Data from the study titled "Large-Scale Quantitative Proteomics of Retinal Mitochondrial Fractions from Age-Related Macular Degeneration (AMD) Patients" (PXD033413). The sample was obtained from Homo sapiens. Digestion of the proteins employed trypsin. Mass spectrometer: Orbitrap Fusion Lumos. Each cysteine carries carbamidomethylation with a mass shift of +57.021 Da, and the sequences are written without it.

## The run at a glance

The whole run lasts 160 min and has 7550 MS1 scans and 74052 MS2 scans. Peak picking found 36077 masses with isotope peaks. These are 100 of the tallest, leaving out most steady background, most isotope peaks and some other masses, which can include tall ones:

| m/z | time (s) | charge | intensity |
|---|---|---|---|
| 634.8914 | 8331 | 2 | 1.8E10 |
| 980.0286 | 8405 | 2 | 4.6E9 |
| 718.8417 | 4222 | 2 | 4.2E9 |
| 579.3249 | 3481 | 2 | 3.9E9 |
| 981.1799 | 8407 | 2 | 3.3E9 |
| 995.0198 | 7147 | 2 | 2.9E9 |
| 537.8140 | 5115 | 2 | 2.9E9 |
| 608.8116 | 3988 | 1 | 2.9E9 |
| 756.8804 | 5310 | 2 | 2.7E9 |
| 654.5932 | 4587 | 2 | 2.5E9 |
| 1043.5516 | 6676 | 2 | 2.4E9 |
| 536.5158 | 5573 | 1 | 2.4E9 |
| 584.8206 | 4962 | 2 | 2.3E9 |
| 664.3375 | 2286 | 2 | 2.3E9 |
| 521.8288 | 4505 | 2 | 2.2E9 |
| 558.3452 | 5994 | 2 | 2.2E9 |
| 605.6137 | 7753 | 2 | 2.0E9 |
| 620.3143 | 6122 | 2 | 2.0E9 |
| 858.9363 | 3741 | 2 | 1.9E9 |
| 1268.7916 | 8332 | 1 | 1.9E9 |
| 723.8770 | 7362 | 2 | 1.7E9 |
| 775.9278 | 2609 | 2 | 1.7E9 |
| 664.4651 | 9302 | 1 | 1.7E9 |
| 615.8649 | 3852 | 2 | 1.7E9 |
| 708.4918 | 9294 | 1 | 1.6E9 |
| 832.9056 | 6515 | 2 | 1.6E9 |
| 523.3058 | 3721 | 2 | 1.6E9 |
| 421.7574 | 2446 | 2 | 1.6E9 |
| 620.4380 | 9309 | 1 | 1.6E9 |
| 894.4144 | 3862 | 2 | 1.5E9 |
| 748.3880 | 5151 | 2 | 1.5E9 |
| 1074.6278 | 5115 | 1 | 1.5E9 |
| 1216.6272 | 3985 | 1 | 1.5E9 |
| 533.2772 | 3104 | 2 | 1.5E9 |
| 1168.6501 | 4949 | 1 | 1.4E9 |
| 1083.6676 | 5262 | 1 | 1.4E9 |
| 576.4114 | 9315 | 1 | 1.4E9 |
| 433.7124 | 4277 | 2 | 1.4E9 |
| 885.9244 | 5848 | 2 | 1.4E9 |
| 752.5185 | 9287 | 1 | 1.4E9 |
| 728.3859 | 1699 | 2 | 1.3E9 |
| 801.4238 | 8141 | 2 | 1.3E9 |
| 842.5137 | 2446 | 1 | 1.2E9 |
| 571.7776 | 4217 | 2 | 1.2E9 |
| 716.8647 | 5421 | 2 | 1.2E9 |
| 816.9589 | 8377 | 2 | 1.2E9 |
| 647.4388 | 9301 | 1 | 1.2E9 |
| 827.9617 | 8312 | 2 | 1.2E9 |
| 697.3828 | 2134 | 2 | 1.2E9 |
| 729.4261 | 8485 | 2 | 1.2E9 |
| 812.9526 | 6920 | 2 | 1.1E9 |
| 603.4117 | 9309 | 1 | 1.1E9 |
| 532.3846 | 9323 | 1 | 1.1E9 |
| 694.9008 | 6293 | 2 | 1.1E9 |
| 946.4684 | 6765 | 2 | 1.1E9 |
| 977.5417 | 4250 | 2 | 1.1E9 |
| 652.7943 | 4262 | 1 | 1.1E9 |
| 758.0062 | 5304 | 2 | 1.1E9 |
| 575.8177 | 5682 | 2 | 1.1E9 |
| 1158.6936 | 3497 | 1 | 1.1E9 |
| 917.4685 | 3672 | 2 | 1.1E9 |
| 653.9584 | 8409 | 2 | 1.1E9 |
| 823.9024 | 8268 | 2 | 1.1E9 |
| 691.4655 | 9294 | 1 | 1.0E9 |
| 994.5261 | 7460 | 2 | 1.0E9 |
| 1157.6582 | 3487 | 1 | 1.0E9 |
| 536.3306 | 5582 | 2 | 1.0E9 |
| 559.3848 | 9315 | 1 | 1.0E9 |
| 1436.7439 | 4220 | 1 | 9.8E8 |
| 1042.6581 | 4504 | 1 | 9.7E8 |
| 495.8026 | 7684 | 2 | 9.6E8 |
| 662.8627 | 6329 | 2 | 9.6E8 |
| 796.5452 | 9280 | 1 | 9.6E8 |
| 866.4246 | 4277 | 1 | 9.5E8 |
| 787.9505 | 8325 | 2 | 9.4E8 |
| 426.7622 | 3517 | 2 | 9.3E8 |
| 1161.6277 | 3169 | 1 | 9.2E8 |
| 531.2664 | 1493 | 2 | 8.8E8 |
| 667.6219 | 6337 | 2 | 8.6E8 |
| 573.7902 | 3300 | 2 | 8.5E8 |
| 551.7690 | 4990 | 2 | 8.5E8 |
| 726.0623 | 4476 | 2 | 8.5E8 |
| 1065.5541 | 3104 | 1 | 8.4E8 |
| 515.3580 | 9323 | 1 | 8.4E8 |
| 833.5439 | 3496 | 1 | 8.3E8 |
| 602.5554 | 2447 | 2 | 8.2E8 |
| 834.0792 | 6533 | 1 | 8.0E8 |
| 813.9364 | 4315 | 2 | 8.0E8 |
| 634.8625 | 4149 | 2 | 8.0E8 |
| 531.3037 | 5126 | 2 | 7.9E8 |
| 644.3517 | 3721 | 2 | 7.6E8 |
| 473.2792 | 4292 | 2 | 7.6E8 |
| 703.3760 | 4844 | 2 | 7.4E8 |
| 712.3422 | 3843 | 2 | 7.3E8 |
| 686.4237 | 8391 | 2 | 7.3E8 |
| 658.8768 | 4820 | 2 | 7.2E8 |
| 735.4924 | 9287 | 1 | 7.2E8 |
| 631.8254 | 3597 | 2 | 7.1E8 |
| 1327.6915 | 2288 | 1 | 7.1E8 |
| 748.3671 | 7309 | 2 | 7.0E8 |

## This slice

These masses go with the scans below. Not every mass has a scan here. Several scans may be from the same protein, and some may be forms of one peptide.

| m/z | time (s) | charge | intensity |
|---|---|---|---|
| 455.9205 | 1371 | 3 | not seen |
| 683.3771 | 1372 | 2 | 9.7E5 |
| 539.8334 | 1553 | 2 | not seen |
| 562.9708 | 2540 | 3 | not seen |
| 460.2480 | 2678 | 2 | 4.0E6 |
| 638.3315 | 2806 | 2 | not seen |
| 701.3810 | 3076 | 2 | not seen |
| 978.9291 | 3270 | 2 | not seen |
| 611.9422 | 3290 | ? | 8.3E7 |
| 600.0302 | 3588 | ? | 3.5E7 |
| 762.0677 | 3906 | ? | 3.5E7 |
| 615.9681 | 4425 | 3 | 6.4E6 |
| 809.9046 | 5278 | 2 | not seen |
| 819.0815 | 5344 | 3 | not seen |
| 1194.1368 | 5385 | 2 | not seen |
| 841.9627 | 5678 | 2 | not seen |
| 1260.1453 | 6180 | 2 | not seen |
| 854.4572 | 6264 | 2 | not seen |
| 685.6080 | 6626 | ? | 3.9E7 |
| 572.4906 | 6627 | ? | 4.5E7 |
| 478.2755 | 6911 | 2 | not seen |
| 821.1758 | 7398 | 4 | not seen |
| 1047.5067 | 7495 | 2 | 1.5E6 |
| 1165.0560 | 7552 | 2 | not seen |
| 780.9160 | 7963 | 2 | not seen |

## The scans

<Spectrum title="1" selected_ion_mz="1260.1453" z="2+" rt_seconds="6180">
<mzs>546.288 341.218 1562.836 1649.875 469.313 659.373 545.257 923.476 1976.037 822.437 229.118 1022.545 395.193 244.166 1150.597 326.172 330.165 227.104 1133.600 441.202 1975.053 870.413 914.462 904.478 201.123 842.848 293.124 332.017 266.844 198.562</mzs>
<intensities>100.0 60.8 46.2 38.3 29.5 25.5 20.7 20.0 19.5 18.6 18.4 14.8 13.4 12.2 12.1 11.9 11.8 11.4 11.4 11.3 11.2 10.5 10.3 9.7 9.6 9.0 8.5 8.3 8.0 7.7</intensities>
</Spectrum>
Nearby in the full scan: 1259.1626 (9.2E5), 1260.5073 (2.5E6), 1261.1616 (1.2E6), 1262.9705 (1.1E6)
Annotation: 546.288 y5, 659.373 y6, 822.437 y7, 923.476 y8, 1022.545 y9, 1150.597 y10, 1562.836 y14, 1649.875 y15, 1975.053 y18, 229.118 b2, 330.165 b3, 545.257 b5, 870.413 b8, 441.202 b4-NH3, 201.123 a2, 227.104 internal PE, 326.172 internal PEV, 341.218 internal IQV
Match: DLTQSPEVSPTTIQVTYLPSSQK (secure)
Source protein: Protein C1orf43 (C1orf43, Q9BWL3)

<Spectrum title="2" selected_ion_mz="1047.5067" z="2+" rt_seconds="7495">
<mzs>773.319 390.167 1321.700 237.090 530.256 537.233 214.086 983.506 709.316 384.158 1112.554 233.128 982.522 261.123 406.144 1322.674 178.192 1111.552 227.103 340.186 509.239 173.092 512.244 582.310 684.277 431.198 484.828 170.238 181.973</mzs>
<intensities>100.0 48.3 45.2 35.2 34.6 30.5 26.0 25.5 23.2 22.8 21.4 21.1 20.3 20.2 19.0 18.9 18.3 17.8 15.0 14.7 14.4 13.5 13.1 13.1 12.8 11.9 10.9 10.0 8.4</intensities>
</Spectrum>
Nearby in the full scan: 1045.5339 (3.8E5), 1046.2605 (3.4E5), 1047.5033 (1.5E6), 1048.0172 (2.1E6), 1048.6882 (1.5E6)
Annotation: 237.090 y2, 384.158 y3, 773.319 y6, 530.256 b5, 982.522 b9, 1321.700 b12, 173.092 y2-CH4SO, 709.316 y6-CH4SO, 512.244 b5-H2O, 227.103 internal EP, 233.128 internal PY-CO, 261.123 internal PY, 340.186 internal PEL, 390.167 internal PYE, 537.233 internal PYEF, 582.310 internal PELLE
Match: TNGKEPELLEPIPYEFM[Oxidation]A (probable)
Source protein: Large ribosomal subunit protein eL21 (RPL21, P46778)

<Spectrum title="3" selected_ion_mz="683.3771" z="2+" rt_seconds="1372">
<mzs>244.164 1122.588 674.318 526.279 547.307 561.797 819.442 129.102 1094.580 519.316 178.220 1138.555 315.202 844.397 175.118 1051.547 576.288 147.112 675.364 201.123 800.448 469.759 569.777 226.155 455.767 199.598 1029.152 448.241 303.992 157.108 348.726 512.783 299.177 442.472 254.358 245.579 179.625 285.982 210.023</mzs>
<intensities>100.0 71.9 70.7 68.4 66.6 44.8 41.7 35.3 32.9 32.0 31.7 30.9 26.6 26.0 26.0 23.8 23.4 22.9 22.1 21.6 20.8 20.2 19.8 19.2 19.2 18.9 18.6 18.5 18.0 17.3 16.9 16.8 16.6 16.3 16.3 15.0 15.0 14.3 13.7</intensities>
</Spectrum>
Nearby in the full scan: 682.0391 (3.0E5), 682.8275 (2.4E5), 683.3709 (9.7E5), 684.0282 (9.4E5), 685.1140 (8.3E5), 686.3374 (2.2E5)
Annotation: 147.112 y1, 244.164 y2, 315.202 y3, 819.442 y8, 448.241 b4, 547.307 b5, 800.448 b8, 1051.547 b10, 526.279 b10²⁺, 1122.588 b11, 561.797 b11²⁺, 129.102 y1-H2O, 226.155 y2-H2O, 519.316 a5, 576.288 internal PVGHNA
Match: RGPHVPVGHNAPK (secure)
Source protein: Protein C1orf43 (C1orf43, Q9BWL3)

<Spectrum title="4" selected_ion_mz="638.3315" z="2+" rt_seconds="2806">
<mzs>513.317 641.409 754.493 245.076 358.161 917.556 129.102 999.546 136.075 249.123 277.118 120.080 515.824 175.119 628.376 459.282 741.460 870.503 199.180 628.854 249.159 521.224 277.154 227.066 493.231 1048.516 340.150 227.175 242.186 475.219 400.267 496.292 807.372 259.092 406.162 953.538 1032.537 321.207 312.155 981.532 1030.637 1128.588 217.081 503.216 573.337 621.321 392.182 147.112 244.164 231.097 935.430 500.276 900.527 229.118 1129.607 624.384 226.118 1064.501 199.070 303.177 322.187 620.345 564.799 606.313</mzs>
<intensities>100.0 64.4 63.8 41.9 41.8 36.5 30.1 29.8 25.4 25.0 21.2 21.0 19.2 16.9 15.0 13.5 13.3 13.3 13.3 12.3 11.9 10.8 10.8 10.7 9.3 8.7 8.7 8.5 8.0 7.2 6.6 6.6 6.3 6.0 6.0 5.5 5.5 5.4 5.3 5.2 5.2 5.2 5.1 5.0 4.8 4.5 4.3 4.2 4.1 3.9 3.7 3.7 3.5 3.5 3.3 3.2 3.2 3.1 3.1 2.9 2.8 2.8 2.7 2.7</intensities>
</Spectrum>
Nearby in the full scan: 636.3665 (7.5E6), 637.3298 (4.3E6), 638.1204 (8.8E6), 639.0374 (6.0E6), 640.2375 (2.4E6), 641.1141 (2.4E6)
Annotation: 147.112 y1, 244.164 y2, 400.267 y3, 628.376 y5, 741.460 y6, 870.503 y7, 999.546 y8, 500.276 y8²⁺, 1128.588 y9, 564.799 y9²⁺, 277.118 b2, 406.162 b3, 129.102 y1-H2O, 981.532 y8-H2O, 249.123 a2, 340.150 internal ELD-H2O, 358.161 internal ELD, 120.080 F immonium
Match: FEEELDIRPK (secure)
Source protein: Solute carrier family 12 member 4 (SLC12A4, Q9UP95)

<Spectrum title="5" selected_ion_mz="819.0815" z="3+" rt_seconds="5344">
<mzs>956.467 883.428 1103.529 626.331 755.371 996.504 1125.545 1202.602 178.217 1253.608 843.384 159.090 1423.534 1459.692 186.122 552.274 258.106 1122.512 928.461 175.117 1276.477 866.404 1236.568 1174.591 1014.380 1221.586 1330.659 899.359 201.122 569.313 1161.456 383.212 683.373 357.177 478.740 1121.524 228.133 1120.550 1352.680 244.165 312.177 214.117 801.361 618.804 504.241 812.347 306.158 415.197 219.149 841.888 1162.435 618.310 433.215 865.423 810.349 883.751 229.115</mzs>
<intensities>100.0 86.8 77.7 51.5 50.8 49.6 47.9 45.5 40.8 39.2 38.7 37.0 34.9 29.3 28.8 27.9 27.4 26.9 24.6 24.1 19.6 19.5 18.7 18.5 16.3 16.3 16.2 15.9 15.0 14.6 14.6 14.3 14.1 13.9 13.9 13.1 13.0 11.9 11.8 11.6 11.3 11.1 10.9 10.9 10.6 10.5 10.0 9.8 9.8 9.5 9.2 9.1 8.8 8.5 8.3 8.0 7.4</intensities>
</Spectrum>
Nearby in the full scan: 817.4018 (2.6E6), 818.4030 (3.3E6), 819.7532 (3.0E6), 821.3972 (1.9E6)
Annotation: 175.117 y1, 312.177 y2, 383.212 y3, 569.313 y5, 626.331 y6, 755.371 y7, 883.428 y8, 996.504 y9, 1125.545 y10, 1253.608 y11, 1352.680 y12, 843.384 b8, 956.467 b9, 478.740 b9²⁺, 1103.529 b10, 552.274 b10²⁺, 1202.602 b11, 1330.659 b12, 1459.692 b13, 865.423 y8-H2O, 866.404 y8-NH3, 433.215 y8-H2O²⁺, 1236.568 y11-NH3, 618.310 y11-H2O²⁺, 618.804 y11-NH3²⁺, 228.133 internal VQ, 258.106 internal QE, 504.241 internal FVQE
Match: SENRGELGIFVQEIQEGSVAHR (secure)
Source protein: Multiple PDZ domain protein (MPDZ, O75970)

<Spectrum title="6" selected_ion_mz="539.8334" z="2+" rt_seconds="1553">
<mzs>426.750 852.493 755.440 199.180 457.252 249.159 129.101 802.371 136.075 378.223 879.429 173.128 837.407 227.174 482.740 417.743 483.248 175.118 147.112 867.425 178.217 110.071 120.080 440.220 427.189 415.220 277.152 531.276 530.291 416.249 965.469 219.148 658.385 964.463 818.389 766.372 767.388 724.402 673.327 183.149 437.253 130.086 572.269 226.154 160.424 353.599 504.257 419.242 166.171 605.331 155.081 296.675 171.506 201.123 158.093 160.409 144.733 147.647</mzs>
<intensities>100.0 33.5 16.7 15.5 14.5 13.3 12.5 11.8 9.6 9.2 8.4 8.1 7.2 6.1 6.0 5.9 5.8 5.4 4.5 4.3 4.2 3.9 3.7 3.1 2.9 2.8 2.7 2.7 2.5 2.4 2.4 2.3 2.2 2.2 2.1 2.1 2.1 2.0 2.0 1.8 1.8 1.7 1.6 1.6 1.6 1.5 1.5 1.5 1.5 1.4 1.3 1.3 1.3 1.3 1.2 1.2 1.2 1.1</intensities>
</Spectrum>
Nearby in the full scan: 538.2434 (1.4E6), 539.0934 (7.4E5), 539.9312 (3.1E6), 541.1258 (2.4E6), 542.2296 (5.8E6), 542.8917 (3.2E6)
Annotation: 147.112 y1, 416.249 y4, 530.291 y5, 658.385 y6, 755.440 y7, 378.223 y7²⁺, 852.493 y8, 426.750 y8²⁺, 227.174 b2, 129.101 y1-H2O, 130.086 y1-NH3, 417.743 y8-H2O²⁺, 199.180 a2, 226.154 internal PK, 437.253 internal PPKN
Match: LLPPKNPATK (secure)
Source protein: Copine-3 (CPNE3, O75131)

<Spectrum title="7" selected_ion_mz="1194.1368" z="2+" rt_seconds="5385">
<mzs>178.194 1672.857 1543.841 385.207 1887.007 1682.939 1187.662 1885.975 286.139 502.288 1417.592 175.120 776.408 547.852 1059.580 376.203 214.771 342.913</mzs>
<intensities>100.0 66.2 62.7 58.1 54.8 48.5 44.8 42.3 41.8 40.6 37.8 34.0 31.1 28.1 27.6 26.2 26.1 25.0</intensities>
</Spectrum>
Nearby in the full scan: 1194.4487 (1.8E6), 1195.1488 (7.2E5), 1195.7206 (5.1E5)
Annotation: 776.408 y6, 1187.662 y11, 1543.841 y15, 1672.857 y16, 502.288 b5, 1885.975 b19, 286.139 b3-H2O, 385.207 b4-H2O
Match: TTTVVNVEGDALGAGILHHLNQK (probable)
Source protein: Neutral amino acid transporter A (SLC1A4, P43007)

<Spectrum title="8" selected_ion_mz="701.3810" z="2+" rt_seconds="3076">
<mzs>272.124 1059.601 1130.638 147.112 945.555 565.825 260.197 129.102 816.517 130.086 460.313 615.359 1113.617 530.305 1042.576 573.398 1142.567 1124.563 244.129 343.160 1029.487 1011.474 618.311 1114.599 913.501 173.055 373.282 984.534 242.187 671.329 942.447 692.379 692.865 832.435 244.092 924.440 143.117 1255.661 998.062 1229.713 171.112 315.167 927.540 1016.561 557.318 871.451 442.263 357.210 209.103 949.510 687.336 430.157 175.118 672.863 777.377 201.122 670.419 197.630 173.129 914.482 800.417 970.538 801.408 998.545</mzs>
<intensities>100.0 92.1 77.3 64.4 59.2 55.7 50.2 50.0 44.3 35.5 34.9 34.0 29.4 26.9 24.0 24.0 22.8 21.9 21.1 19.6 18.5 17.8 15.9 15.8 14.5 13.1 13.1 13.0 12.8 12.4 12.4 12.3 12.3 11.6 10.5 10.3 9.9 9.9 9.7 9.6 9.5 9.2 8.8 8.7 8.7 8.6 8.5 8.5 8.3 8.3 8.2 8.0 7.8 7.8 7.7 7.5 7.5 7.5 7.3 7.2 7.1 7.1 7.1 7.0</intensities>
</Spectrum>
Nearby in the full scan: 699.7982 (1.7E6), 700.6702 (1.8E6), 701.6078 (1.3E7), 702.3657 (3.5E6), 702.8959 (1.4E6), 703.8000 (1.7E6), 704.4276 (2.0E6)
Annotation: 147.112 y1, 260.197 y2, 373.282 y3, 460.313 y4, 573.398 y5, 816.517 y7, 945.555 y8, 1059.601 y9, 530.305 y9²⁺, 1130.638 y10, 565.825 y10²⁺, 1229.713 y11, 615.359 y11²⁺, 672.863 y12²⁺, 173.055 b2, 272.124 b3, 343.160 b4, 942.447 b9, 1029.487 b10, 1142.567 b11, 1255.661 b12, 129.102 y1-H2O, 130.086 y1-NH3, 242.187 y2-H2O, 927.540 y8-H2O, 1042.576 y9-NH3, 1113.617 y10-NH3, 557.318 y10-NH3²⁺, 924.440 b9-H2O, 1011.474 b10-H2O, 1124.563 b11-H2O, 244.129 a3, 315.167 a4, 692.379 precursor-H2O²⁺, 692.865 precursor-NH3²⁺, 143.117 internal VA-CO, 171.112 internal VA, 173.129 internal LS-CO, 201.122 internal LS, 244.092 internal NE, 357.210 internal DKL, 430.157 internal ANED
Match: GDVANEDKLSLLK (secure)
Source protein: Multiple PDZ domain protein (MPDZ, O75970)

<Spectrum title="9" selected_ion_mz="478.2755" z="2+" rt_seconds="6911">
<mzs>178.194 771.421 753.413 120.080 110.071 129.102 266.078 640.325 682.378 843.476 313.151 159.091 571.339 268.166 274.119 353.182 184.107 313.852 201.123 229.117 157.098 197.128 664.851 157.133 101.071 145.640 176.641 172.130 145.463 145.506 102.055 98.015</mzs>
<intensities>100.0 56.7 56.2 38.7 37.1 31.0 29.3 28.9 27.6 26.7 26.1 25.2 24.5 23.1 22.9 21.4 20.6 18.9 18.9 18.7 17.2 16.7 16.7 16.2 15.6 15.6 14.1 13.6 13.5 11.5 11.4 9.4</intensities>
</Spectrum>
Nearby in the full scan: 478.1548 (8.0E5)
Annotation: 571.339 y6, 640.325 b7, 753.413 b8
Match: TPSVSAPLAL (uncertain)
Source protein: LIM domain-containing protein 1 (LIMD1, Q9UGP4), if the peptide is right

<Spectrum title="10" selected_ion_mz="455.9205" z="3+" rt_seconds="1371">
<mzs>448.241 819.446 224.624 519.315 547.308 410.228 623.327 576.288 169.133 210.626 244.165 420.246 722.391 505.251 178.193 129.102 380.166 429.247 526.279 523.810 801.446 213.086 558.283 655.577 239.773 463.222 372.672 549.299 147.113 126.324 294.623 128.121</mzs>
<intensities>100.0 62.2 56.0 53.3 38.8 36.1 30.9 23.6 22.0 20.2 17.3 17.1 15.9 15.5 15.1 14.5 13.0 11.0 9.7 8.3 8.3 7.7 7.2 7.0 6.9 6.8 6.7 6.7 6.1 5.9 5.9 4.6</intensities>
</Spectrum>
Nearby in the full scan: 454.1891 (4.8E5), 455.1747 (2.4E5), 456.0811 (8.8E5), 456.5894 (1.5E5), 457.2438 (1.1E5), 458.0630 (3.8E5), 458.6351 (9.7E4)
The same neutral mass as scan 3, at another charge and at about the same time. Shared peaks include scan 3's b4, b5, b10²⁺, y1, y2 and y8.
Annotation: 147.113 y1, 244.165 y2, 429.247 y4, 623.327 y6, 722.391 y7, 819.446 y8, 410.228 y8²⁺, 448.241 b4, 224.624 b4²⁺, 547.308 b5, 526.279 b10²⁺, 129.102 y1-H2O, 420.246 a4, 519.315 a5, 380.166 internal GHNA, 505.251 internal PVGHN, 576.288 internal PVGHNA
Match: RGPHVPVGHNAPK (secure)
Source protein: Protein C1orf43 (C1orf43, Q9BWL3)

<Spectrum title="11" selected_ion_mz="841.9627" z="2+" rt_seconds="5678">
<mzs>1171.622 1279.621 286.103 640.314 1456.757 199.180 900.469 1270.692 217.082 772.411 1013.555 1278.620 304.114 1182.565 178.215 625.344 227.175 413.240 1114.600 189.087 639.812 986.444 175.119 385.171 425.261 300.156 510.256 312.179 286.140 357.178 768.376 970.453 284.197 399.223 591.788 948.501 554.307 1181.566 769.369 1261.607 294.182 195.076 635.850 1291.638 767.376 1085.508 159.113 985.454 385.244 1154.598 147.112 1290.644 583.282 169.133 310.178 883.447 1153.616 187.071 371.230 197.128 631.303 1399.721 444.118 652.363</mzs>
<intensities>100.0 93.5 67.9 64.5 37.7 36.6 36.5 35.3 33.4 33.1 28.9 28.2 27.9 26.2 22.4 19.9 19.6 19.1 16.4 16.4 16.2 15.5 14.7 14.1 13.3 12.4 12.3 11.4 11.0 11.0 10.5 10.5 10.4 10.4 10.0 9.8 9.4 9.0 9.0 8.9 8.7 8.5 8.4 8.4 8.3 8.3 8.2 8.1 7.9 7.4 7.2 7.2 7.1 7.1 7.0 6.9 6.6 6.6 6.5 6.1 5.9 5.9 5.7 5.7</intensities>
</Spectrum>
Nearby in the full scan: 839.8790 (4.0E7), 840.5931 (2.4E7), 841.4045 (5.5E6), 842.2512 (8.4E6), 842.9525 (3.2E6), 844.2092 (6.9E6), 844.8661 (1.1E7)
Annotation: 175.119 y1, 312.179 y2, 425.261 y3, 554.307 y4, 625.344 y5, 772.411 y6, 900.469 y7, 1013.555 y8, 1114.600 y9, 1171.622 y10, 1270.692 y11, 635.850 y11²⁺, 1456.757 y13, 227.175 b2, 284.197 b3, 413.240 b4, 883.447 y7-NH3, 1153.616 y10-H2O, 1154.598 y10-NH3, 652.363 b7-H2O, 199.180 a2, 385.244 a4, 187.071 internal GE, 286.140 internal GEV, 300.156 internal LGE, 371.230 internal VGTL, 399.223 internal LGEV
Match: LLGEVGTLQFAELHR (secure)
Source protein: Platelet-derived growth factor receptor beta (PDGFRB, P09619)

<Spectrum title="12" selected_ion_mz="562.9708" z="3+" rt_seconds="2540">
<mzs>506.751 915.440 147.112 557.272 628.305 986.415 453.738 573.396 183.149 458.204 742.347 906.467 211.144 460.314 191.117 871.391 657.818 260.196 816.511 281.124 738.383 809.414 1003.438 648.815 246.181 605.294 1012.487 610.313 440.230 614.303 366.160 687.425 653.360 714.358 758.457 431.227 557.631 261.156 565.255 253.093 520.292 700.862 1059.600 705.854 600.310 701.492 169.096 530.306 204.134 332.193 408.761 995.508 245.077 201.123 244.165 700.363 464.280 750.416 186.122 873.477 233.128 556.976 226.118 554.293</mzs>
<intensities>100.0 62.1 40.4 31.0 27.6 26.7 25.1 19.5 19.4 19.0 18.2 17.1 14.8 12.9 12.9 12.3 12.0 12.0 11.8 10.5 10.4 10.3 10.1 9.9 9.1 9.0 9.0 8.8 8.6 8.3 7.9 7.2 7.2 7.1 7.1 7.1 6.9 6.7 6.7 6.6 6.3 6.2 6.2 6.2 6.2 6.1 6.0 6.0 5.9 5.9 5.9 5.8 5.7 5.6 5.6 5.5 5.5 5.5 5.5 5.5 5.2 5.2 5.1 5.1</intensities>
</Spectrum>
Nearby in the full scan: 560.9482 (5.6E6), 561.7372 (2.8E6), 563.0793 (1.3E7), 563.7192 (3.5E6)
Compared with scan 8, this peptide measures about 285.14 Da heavier. Recurring here: that scan's y1, y2, y4, y5, y7, y9 and y9²⁺. Moved by the same mass: scan 8's b2 to 458.204 (b4 here), b3 to 557.272 (b5 here), b4 to 628.305 (b6 here).
Annotation: 147.112 y1, 260.196 y2, 460.314 y4, 573.396 y5, 701.492 y6, 816.511 y7, 408.761 y7²⁺, 1059.600 y9, 530.306 y9²⁺, 458.204 b4, 557.272 b5, 628.305 b6, 742.347 b7, 871.391 b8, 986.415 b9, 614.303 b11²⁺, 657.818 b12²⁺, 714.358 b13²⁺, 464.280 y8-H2O²⁺, 605.294 b11-H2O²⁺, 648.815 b12-H2O²⁺, 705.854 b13-NH3²⁺, 600.310 a6, 556.976 precursor-H2O³⁺
Match: ERGDVANEDKLSLLK (secure)
Source protein: Multiple PDZ domain protein (MPDZ, O75970)

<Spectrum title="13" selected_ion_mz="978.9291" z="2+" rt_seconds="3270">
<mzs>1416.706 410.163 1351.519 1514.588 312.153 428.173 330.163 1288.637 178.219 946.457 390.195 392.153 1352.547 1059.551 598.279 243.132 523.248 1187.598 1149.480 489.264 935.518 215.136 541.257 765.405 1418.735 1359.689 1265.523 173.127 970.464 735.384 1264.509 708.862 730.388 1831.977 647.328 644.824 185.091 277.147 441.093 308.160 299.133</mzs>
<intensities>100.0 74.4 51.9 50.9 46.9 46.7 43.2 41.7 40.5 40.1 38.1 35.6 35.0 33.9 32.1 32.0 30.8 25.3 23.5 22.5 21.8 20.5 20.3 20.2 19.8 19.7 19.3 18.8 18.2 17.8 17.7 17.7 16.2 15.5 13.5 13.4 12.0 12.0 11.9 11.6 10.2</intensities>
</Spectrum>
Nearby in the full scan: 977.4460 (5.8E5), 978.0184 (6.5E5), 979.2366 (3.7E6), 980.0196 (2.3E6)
Annotation: 390.195 y4, 489.264 y5, 647.328 y7, 1149.480 y11, 1264.509 y12, 1514.588 y14, 243.132 b2, 330.163 b3, 312.153 b3-H2O, 215.136 a2, 1265.523 y12 iso1
Match: LESLYSDEEDESAVGADK (probable)
Source protein: Solute carrier family 12 member 4 (SLC12A4, Q9UP95)

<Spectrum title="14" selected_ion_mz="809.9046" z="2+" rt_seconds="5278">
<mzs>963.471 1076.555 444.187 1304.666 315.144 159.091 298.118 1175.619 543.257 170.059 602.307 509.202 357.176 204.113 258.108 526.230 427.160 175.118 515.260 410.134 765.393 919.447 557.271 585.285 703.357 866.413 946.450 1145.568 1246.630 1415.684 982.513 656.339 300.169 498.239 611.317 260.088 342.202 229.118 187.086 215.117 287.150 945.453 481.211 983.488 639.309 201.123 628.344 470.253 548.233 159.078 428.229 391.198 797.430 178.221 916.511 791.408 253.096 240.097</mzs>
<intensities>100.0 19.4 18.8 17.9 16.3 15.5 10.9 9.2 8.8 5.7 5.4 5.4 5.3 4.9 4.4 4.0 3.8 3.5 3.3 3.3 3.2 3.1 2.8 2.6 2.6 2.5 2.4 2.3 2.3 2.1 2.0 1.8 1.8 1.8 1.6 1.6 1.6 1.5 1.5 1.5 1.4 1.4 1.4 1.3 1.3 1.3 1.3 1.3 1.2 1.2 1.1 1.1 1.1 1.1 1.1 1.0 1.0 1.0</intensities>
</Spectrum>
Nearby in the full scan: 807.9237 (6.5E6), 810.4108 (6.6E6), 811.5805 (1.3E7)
Annotation: 175.118 y1, 602.307 y5, 703.357 y6, 866.413 y7, 963.471 y8, 1076.555 y9, 1175.619 y10, 1304.666 y11, 315.144 b2, 444.187 b3, 543.257 b4, 656.339 b5, 585.285 y5-NH3, 945.453 y8-H2O, 946.450 y8-NH3, 298.118 b2-NH3, 427.160 b3-NH3, 526.230 b4-NH3, 639.309 b5-NH3, 287.150 a2, 515.260 a4, 628.344 a5, 201.123 internal EV-CO, 229.118 internal EV, 240.097 internal QE-H2O, 258.108 internal QE, 342.202 internal EVI, 357.176 internal QEV, 159.091 W immonium
Match: WQEVIPYTPAMQR (secure)
Source protein: Heme oxygenase 1 (HMOX1, P09601)

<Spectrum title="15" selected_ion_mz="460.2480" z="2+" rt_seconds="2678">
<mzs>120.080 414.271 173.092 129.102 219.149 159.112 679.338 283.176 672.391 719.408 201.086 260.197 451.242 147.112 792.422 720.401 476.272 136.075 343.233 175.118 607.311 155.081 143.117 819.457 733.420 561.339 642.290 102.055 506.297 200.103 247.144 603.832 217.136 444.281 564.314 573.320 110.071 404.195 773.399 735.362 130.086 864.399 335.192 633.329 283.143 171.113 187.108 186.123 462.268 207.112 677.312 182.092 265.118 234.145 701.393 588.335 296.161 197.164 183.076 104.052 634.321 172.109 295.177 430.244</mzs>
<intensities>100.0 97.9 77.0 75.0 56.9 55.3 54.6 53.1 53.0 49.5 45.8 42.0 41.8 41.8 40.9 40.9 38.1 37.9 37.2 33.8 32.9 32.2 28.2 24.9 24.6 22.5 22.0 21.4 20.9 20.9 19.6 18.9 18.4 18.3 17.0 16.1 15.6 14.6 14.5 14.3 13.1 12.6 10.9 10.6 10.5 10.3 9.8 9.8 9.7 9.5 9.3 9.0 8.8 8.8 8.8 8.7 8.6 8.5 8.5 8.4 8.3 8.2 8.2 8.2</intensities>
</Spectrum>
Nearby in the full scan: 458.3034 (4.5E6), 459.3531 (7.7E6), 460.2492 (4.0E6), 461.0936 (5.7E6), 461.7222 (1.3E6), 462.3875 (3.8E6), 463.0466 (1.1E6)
Annotation: 147.112 y1, 260.197 y2, 476.272 y4, 607.311 y5, 720.401 y6, 200.103 b2, 129.102 y1-H2O, 130.086 y1-NH3, 182.092 b2-H2O, 183.076 b2-NH3, 295.177 b3-H2O, 296.161 b3-NH3, 642.290 b6-H2O, 172.109 a2, 451.242 precursor-H2O²⁺, 102.055 E immonium, 104.052 M immonium
Match: QALMSELK (secure)
Source protein: Platelet-derived growth factor receptor beta (PDGFRB, P09619) (or a close relative)

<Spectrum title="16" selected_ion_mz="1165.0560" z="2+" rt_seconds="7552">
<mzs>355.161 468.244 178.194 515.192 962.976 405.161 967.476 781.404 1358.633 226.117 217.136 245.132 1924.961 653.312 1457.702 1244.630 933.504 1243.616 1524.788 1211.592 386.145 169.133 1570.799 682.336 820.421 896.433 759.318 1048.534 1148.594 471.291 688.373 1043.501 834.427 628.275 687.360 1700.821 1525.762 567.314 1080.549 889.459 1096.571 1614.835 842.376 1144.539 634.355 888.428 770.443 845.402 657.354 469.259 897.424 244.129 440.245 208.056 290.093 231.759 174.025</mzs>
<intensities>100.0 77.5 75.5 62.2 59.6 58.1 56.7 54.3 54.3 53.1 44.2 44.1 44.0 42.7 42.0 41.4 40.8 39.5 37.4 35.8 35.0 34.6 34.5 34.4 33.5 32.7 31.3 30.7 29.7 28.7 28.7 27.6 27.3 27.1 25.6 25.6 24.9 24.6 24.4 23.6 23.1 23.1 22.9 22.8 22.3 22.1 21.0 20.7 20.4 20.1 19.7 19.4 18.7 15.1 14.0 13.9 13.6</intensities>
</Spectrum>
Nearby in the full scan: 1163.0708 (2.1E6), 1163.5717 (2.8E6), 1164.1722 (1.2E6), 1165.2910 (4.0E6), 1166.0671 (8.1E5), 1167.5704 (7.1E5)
Annotation: 653.312 y5, 781.404 y6, 896.433 y7, 967.476 y8, 1080.549 y9, 1243.616 y10, 1358.633 y11, 1457.702 y12, 1570.799 y13, 1924.961 y16, 962.976 y16²⁺, 245.132 b2, 405.161 b3, 759.318 b6, 217.136 a2, 355.161 internal PQE, 386.145 internal CPQ, 468.244 internal PQEI, 471.291 internal KKDV, 515.192 internal CPQE, 567.314 internal PQEIV, 682.336 internal PQEIVD, 1244.630 y10 iso1
Match: LMCPQEIVDYIADKKDVYE (secure)
Source protein: Acyl carrier protein, mitochondrial (NDUFAB1, O14561)

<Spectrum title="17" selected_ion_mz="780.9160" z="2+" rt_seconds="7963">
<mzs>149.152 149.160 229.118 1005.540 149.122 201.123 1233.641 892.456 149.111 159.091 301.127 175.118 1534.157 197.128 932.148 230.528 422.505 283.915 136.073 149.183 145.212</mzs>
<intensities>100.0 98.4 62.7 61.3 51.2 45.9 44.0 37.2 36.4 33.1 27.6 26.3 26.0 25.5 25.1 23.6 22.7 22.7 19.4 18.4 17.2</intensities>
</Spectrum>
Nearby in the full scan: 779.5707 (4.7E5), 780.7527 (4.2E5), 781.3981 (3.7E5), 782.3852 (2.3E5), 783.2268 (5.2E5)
Annotation: 175.118 y1, 892.456 y7, 1005.540 y8, 1233.641 y10, 229.118 b2, 201.123 a2
Match: VEVDIIDDNFILR (probable)
Source protein: Interferon alpha/beta receptor 1 (IFNAR1, P17181)

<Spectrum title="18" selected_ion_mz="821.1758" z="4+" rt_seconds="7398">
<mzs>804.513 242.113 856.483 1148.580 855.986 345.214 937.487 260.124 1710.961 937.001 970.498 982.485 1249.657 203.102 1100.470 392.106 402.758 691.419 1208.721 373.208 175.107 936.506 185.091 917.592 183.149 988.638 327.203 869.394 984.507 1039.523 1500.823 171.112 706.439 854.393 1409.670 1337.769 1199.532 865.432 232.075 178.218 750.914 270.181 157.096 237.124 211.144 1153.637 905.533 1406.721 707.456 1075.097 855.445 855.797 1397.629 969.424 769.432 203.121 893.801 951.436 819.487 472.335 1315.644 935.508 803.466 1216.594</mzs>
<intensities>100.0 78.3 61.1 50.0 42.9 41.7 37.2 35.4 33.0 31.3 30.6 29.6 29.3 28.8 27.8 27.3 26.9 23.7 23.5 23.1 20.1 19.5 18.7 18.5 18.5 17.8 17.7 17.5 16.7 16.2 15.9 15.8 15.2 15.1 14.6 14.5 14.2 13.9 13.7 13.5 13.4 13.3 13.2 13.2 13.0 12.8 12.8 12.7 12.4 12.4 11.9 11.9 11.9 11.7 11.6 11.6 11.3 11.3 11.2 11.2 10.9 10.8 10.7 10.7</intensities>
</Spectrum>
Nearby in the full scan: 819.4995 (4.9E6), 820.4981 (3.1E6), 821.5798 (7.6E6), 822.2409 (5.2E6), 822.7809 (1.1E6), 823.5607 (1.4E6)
Annotation: -
Match: no peptide assigned

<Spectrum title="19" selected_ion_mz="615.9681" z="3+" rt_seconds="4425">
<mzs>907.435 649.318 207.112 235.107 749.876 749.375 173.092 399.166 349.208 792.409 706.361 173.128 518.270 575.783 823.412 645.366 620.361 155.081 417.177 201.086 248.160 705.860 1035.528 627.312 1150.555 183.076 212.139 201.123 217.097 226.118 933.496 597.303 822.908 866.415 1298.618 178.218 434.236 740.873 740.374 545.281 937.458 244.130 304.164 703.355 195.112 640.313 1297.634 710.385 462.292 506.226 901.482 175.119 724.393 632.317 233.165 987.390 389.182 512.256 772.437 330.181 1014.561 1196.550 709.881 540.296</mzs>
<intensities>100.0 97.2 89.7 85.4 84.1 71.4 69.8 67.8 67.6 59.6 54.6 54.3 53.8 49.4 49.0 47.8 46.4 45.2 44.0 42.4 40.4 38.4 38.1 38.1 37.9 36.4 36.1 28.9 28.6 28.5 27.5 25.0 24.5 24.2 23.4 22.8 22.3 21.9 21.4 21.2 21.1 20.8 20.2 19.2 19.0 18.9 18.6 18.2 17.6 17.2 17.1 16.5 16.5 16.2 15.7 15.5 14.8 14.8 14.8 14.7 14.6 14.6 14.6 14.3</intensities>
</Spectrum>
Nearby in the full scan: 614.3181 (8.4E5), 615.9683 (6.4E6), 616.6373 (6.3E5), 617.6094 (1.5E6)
Annotation: 545.281 y4, 632.317 y5, 703.355 y6, 866.415 y7, 937.458 y8, 235.107 b2, 244.130 y2-NH3, 217.097 b2-H2O, 207.112 a2
Match: YAVFGLGNSAYASHFNK (probable)
Source protein: S-adenosyl-L-methionine-dependent tRNA 4-demethylwyosine synthase TYW1 (TYW1, Q9NV66)
Probable second peptide in the scan: EAFSLFDKDGDGTITTK/3 at m/z 615.63, with 201.086 b2, 248.160 y2, 349.208 y3, 462.292 y4, 620.361 y6, 792.409 y8, 907.435 y9, 1035.528 y10, 1150.555 y11, 1297.634 y12

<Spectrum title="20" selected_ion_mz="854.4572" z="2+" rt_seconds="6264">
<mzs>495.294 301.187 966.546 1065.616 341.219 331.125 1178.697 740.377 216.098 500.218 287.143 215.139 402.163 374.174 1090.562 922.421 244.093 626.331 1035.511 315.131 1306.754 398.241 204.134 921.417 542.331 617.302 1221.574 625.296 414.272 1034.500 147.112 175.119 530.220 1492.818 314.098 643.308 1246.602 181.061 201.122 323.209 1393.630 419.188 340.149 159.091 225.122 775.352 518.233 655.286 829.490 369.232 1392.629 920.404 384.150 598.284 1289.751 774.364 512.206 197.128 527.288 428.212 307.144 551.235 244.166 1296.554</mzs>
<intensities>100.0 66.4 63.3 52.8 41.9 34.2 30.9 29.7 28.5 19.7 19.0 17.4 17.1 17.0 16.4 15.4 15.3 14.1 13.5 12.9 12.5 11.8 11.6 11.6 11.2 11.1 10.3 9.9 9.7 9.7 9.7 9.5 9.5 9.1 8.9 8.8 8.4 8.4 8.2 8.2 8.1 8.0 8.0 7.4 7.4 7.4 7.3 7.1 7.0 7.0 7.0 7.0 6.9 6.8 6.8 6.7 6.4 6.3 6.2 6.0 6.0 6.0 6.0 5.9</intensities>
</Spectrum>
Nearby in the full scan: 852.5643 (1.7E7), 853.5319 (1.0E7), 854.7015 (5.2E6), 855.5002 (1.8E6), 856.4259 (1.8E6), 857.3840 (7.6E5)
Annotation: 147.112 y1, 244.166 y2, 341.219 y3, 398.241 y4, 495.294 y5, 626.331 y6, 740.377 y7, 966.546 y9, 1065.616 y10, 1178.697 y11, 1306.754 y12, 1492.818 y14, 216.098 b2, 331.125 b3, 402.163 b4, 530.220 b5, 643.308 b6, 323.209 y3-H2O, 314.098 b3-NH3, 384.150 b4-H2O, 512.206 b5-H2O, 625.296 b6-H2O, 244.093 internal QD, 315.131 internal QDA, 428.212 internal DAQL
Match: SQDAQLVLLNMPGPPK (secure)
Source protein: Solute carrier family 12 member 7 (SLC12A7, Q9Y666)

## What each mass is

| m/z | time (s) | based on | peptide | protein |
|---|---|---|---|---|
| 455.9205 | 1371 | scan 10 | RGPHVPVGHNAPK | C1orf43 |
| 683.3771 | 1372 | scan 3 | RGPHVPVGHNAPK | C1orf43 |
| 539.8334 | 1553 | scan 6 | LLPPKNPATK | CPNE3 |
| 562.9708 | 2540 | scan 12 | ERGDVANEDKLSLLK | MPDZ |
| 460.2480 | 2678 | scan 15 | QALMSELK | PDGFRB (or a close relative) |
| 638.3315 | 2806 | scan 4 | FEEELDIRPK | SLC12A4 |
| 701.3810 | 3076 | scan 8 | GDVANEDKLSLLK | MPDZ |
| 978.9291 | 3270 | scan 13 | LESLYSDEEDESAVGADK | SLC12A4 |
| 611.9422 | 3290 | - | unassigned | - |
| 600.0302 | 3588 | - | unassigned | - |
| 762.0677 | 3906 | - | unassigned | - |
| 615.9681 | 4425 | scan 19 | YAVFGLGNSAYASHFNK | TYW1 |
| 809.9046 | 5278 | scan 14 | WQEVIPYTPAMQR | HMOX1 |
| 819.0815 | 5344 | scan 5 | SENRGELGIFVQEIQEGSVAHR | MPDZ |
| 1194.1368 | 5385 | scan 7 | TTTVVNVEGDALGAGILHHLNQK | SLC1A4 |
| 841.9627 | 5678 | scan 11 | LLGEVGTLQFAELHR | PDGFRB |
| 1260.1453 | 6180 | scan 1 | DLTQSPEVSPTTIQVTYLPSSQK | C1orf43 |
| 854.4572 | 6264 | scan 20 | SQDAQLVLLNMPGPPK | SLC12A7 |
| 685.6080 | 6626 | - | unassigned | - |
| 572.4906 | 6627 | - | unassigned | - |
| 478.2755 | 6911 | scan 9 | TPSVSAPLAL (uncertain) | LIMD1, if the peptide is right |
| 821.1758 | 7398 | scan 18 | unassigned | - |
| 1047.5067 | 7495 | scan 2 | TNGKEPELLEPIPYEFM[Oxidation]A | RPL21 |
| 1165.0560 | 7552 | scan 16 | LMCPQEIVDYIADKKDVYE | NDUFAB1 |
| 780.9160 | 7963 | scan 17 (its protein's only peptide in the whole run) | VEVDIIDDNFILR | IFNAR1 (rests on one peptide) |

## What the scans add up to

- Scans 1, 3 and 10: 2 peptides of Protein C1orf43 (C1orf43, Q9BWL3). These scans cover residues 44-56 and 207-229 of its 253 residues.
- Scans 4 and 13: 2 peptides of Solute carrier family 12 member 4 (SLC12A4, Q9UP95). These scans cover residues 69-78 and 962-979 of its 1085 residues.
- Scans 5, 8 and 12: 3 peptides of Multiple PDZ domain protein (MPDZ, O75970). These scans cover residues 23-37 and 157-178 of its 2070 residues.
- Scans 11 and 15: 2 peptides of Platelet-derived growth factor receptor beta (PDGFRB, P09619). These scans cover residues 318-332 and 646-653 of its 1106 residues. 1 of the peptides could also come from a close relative.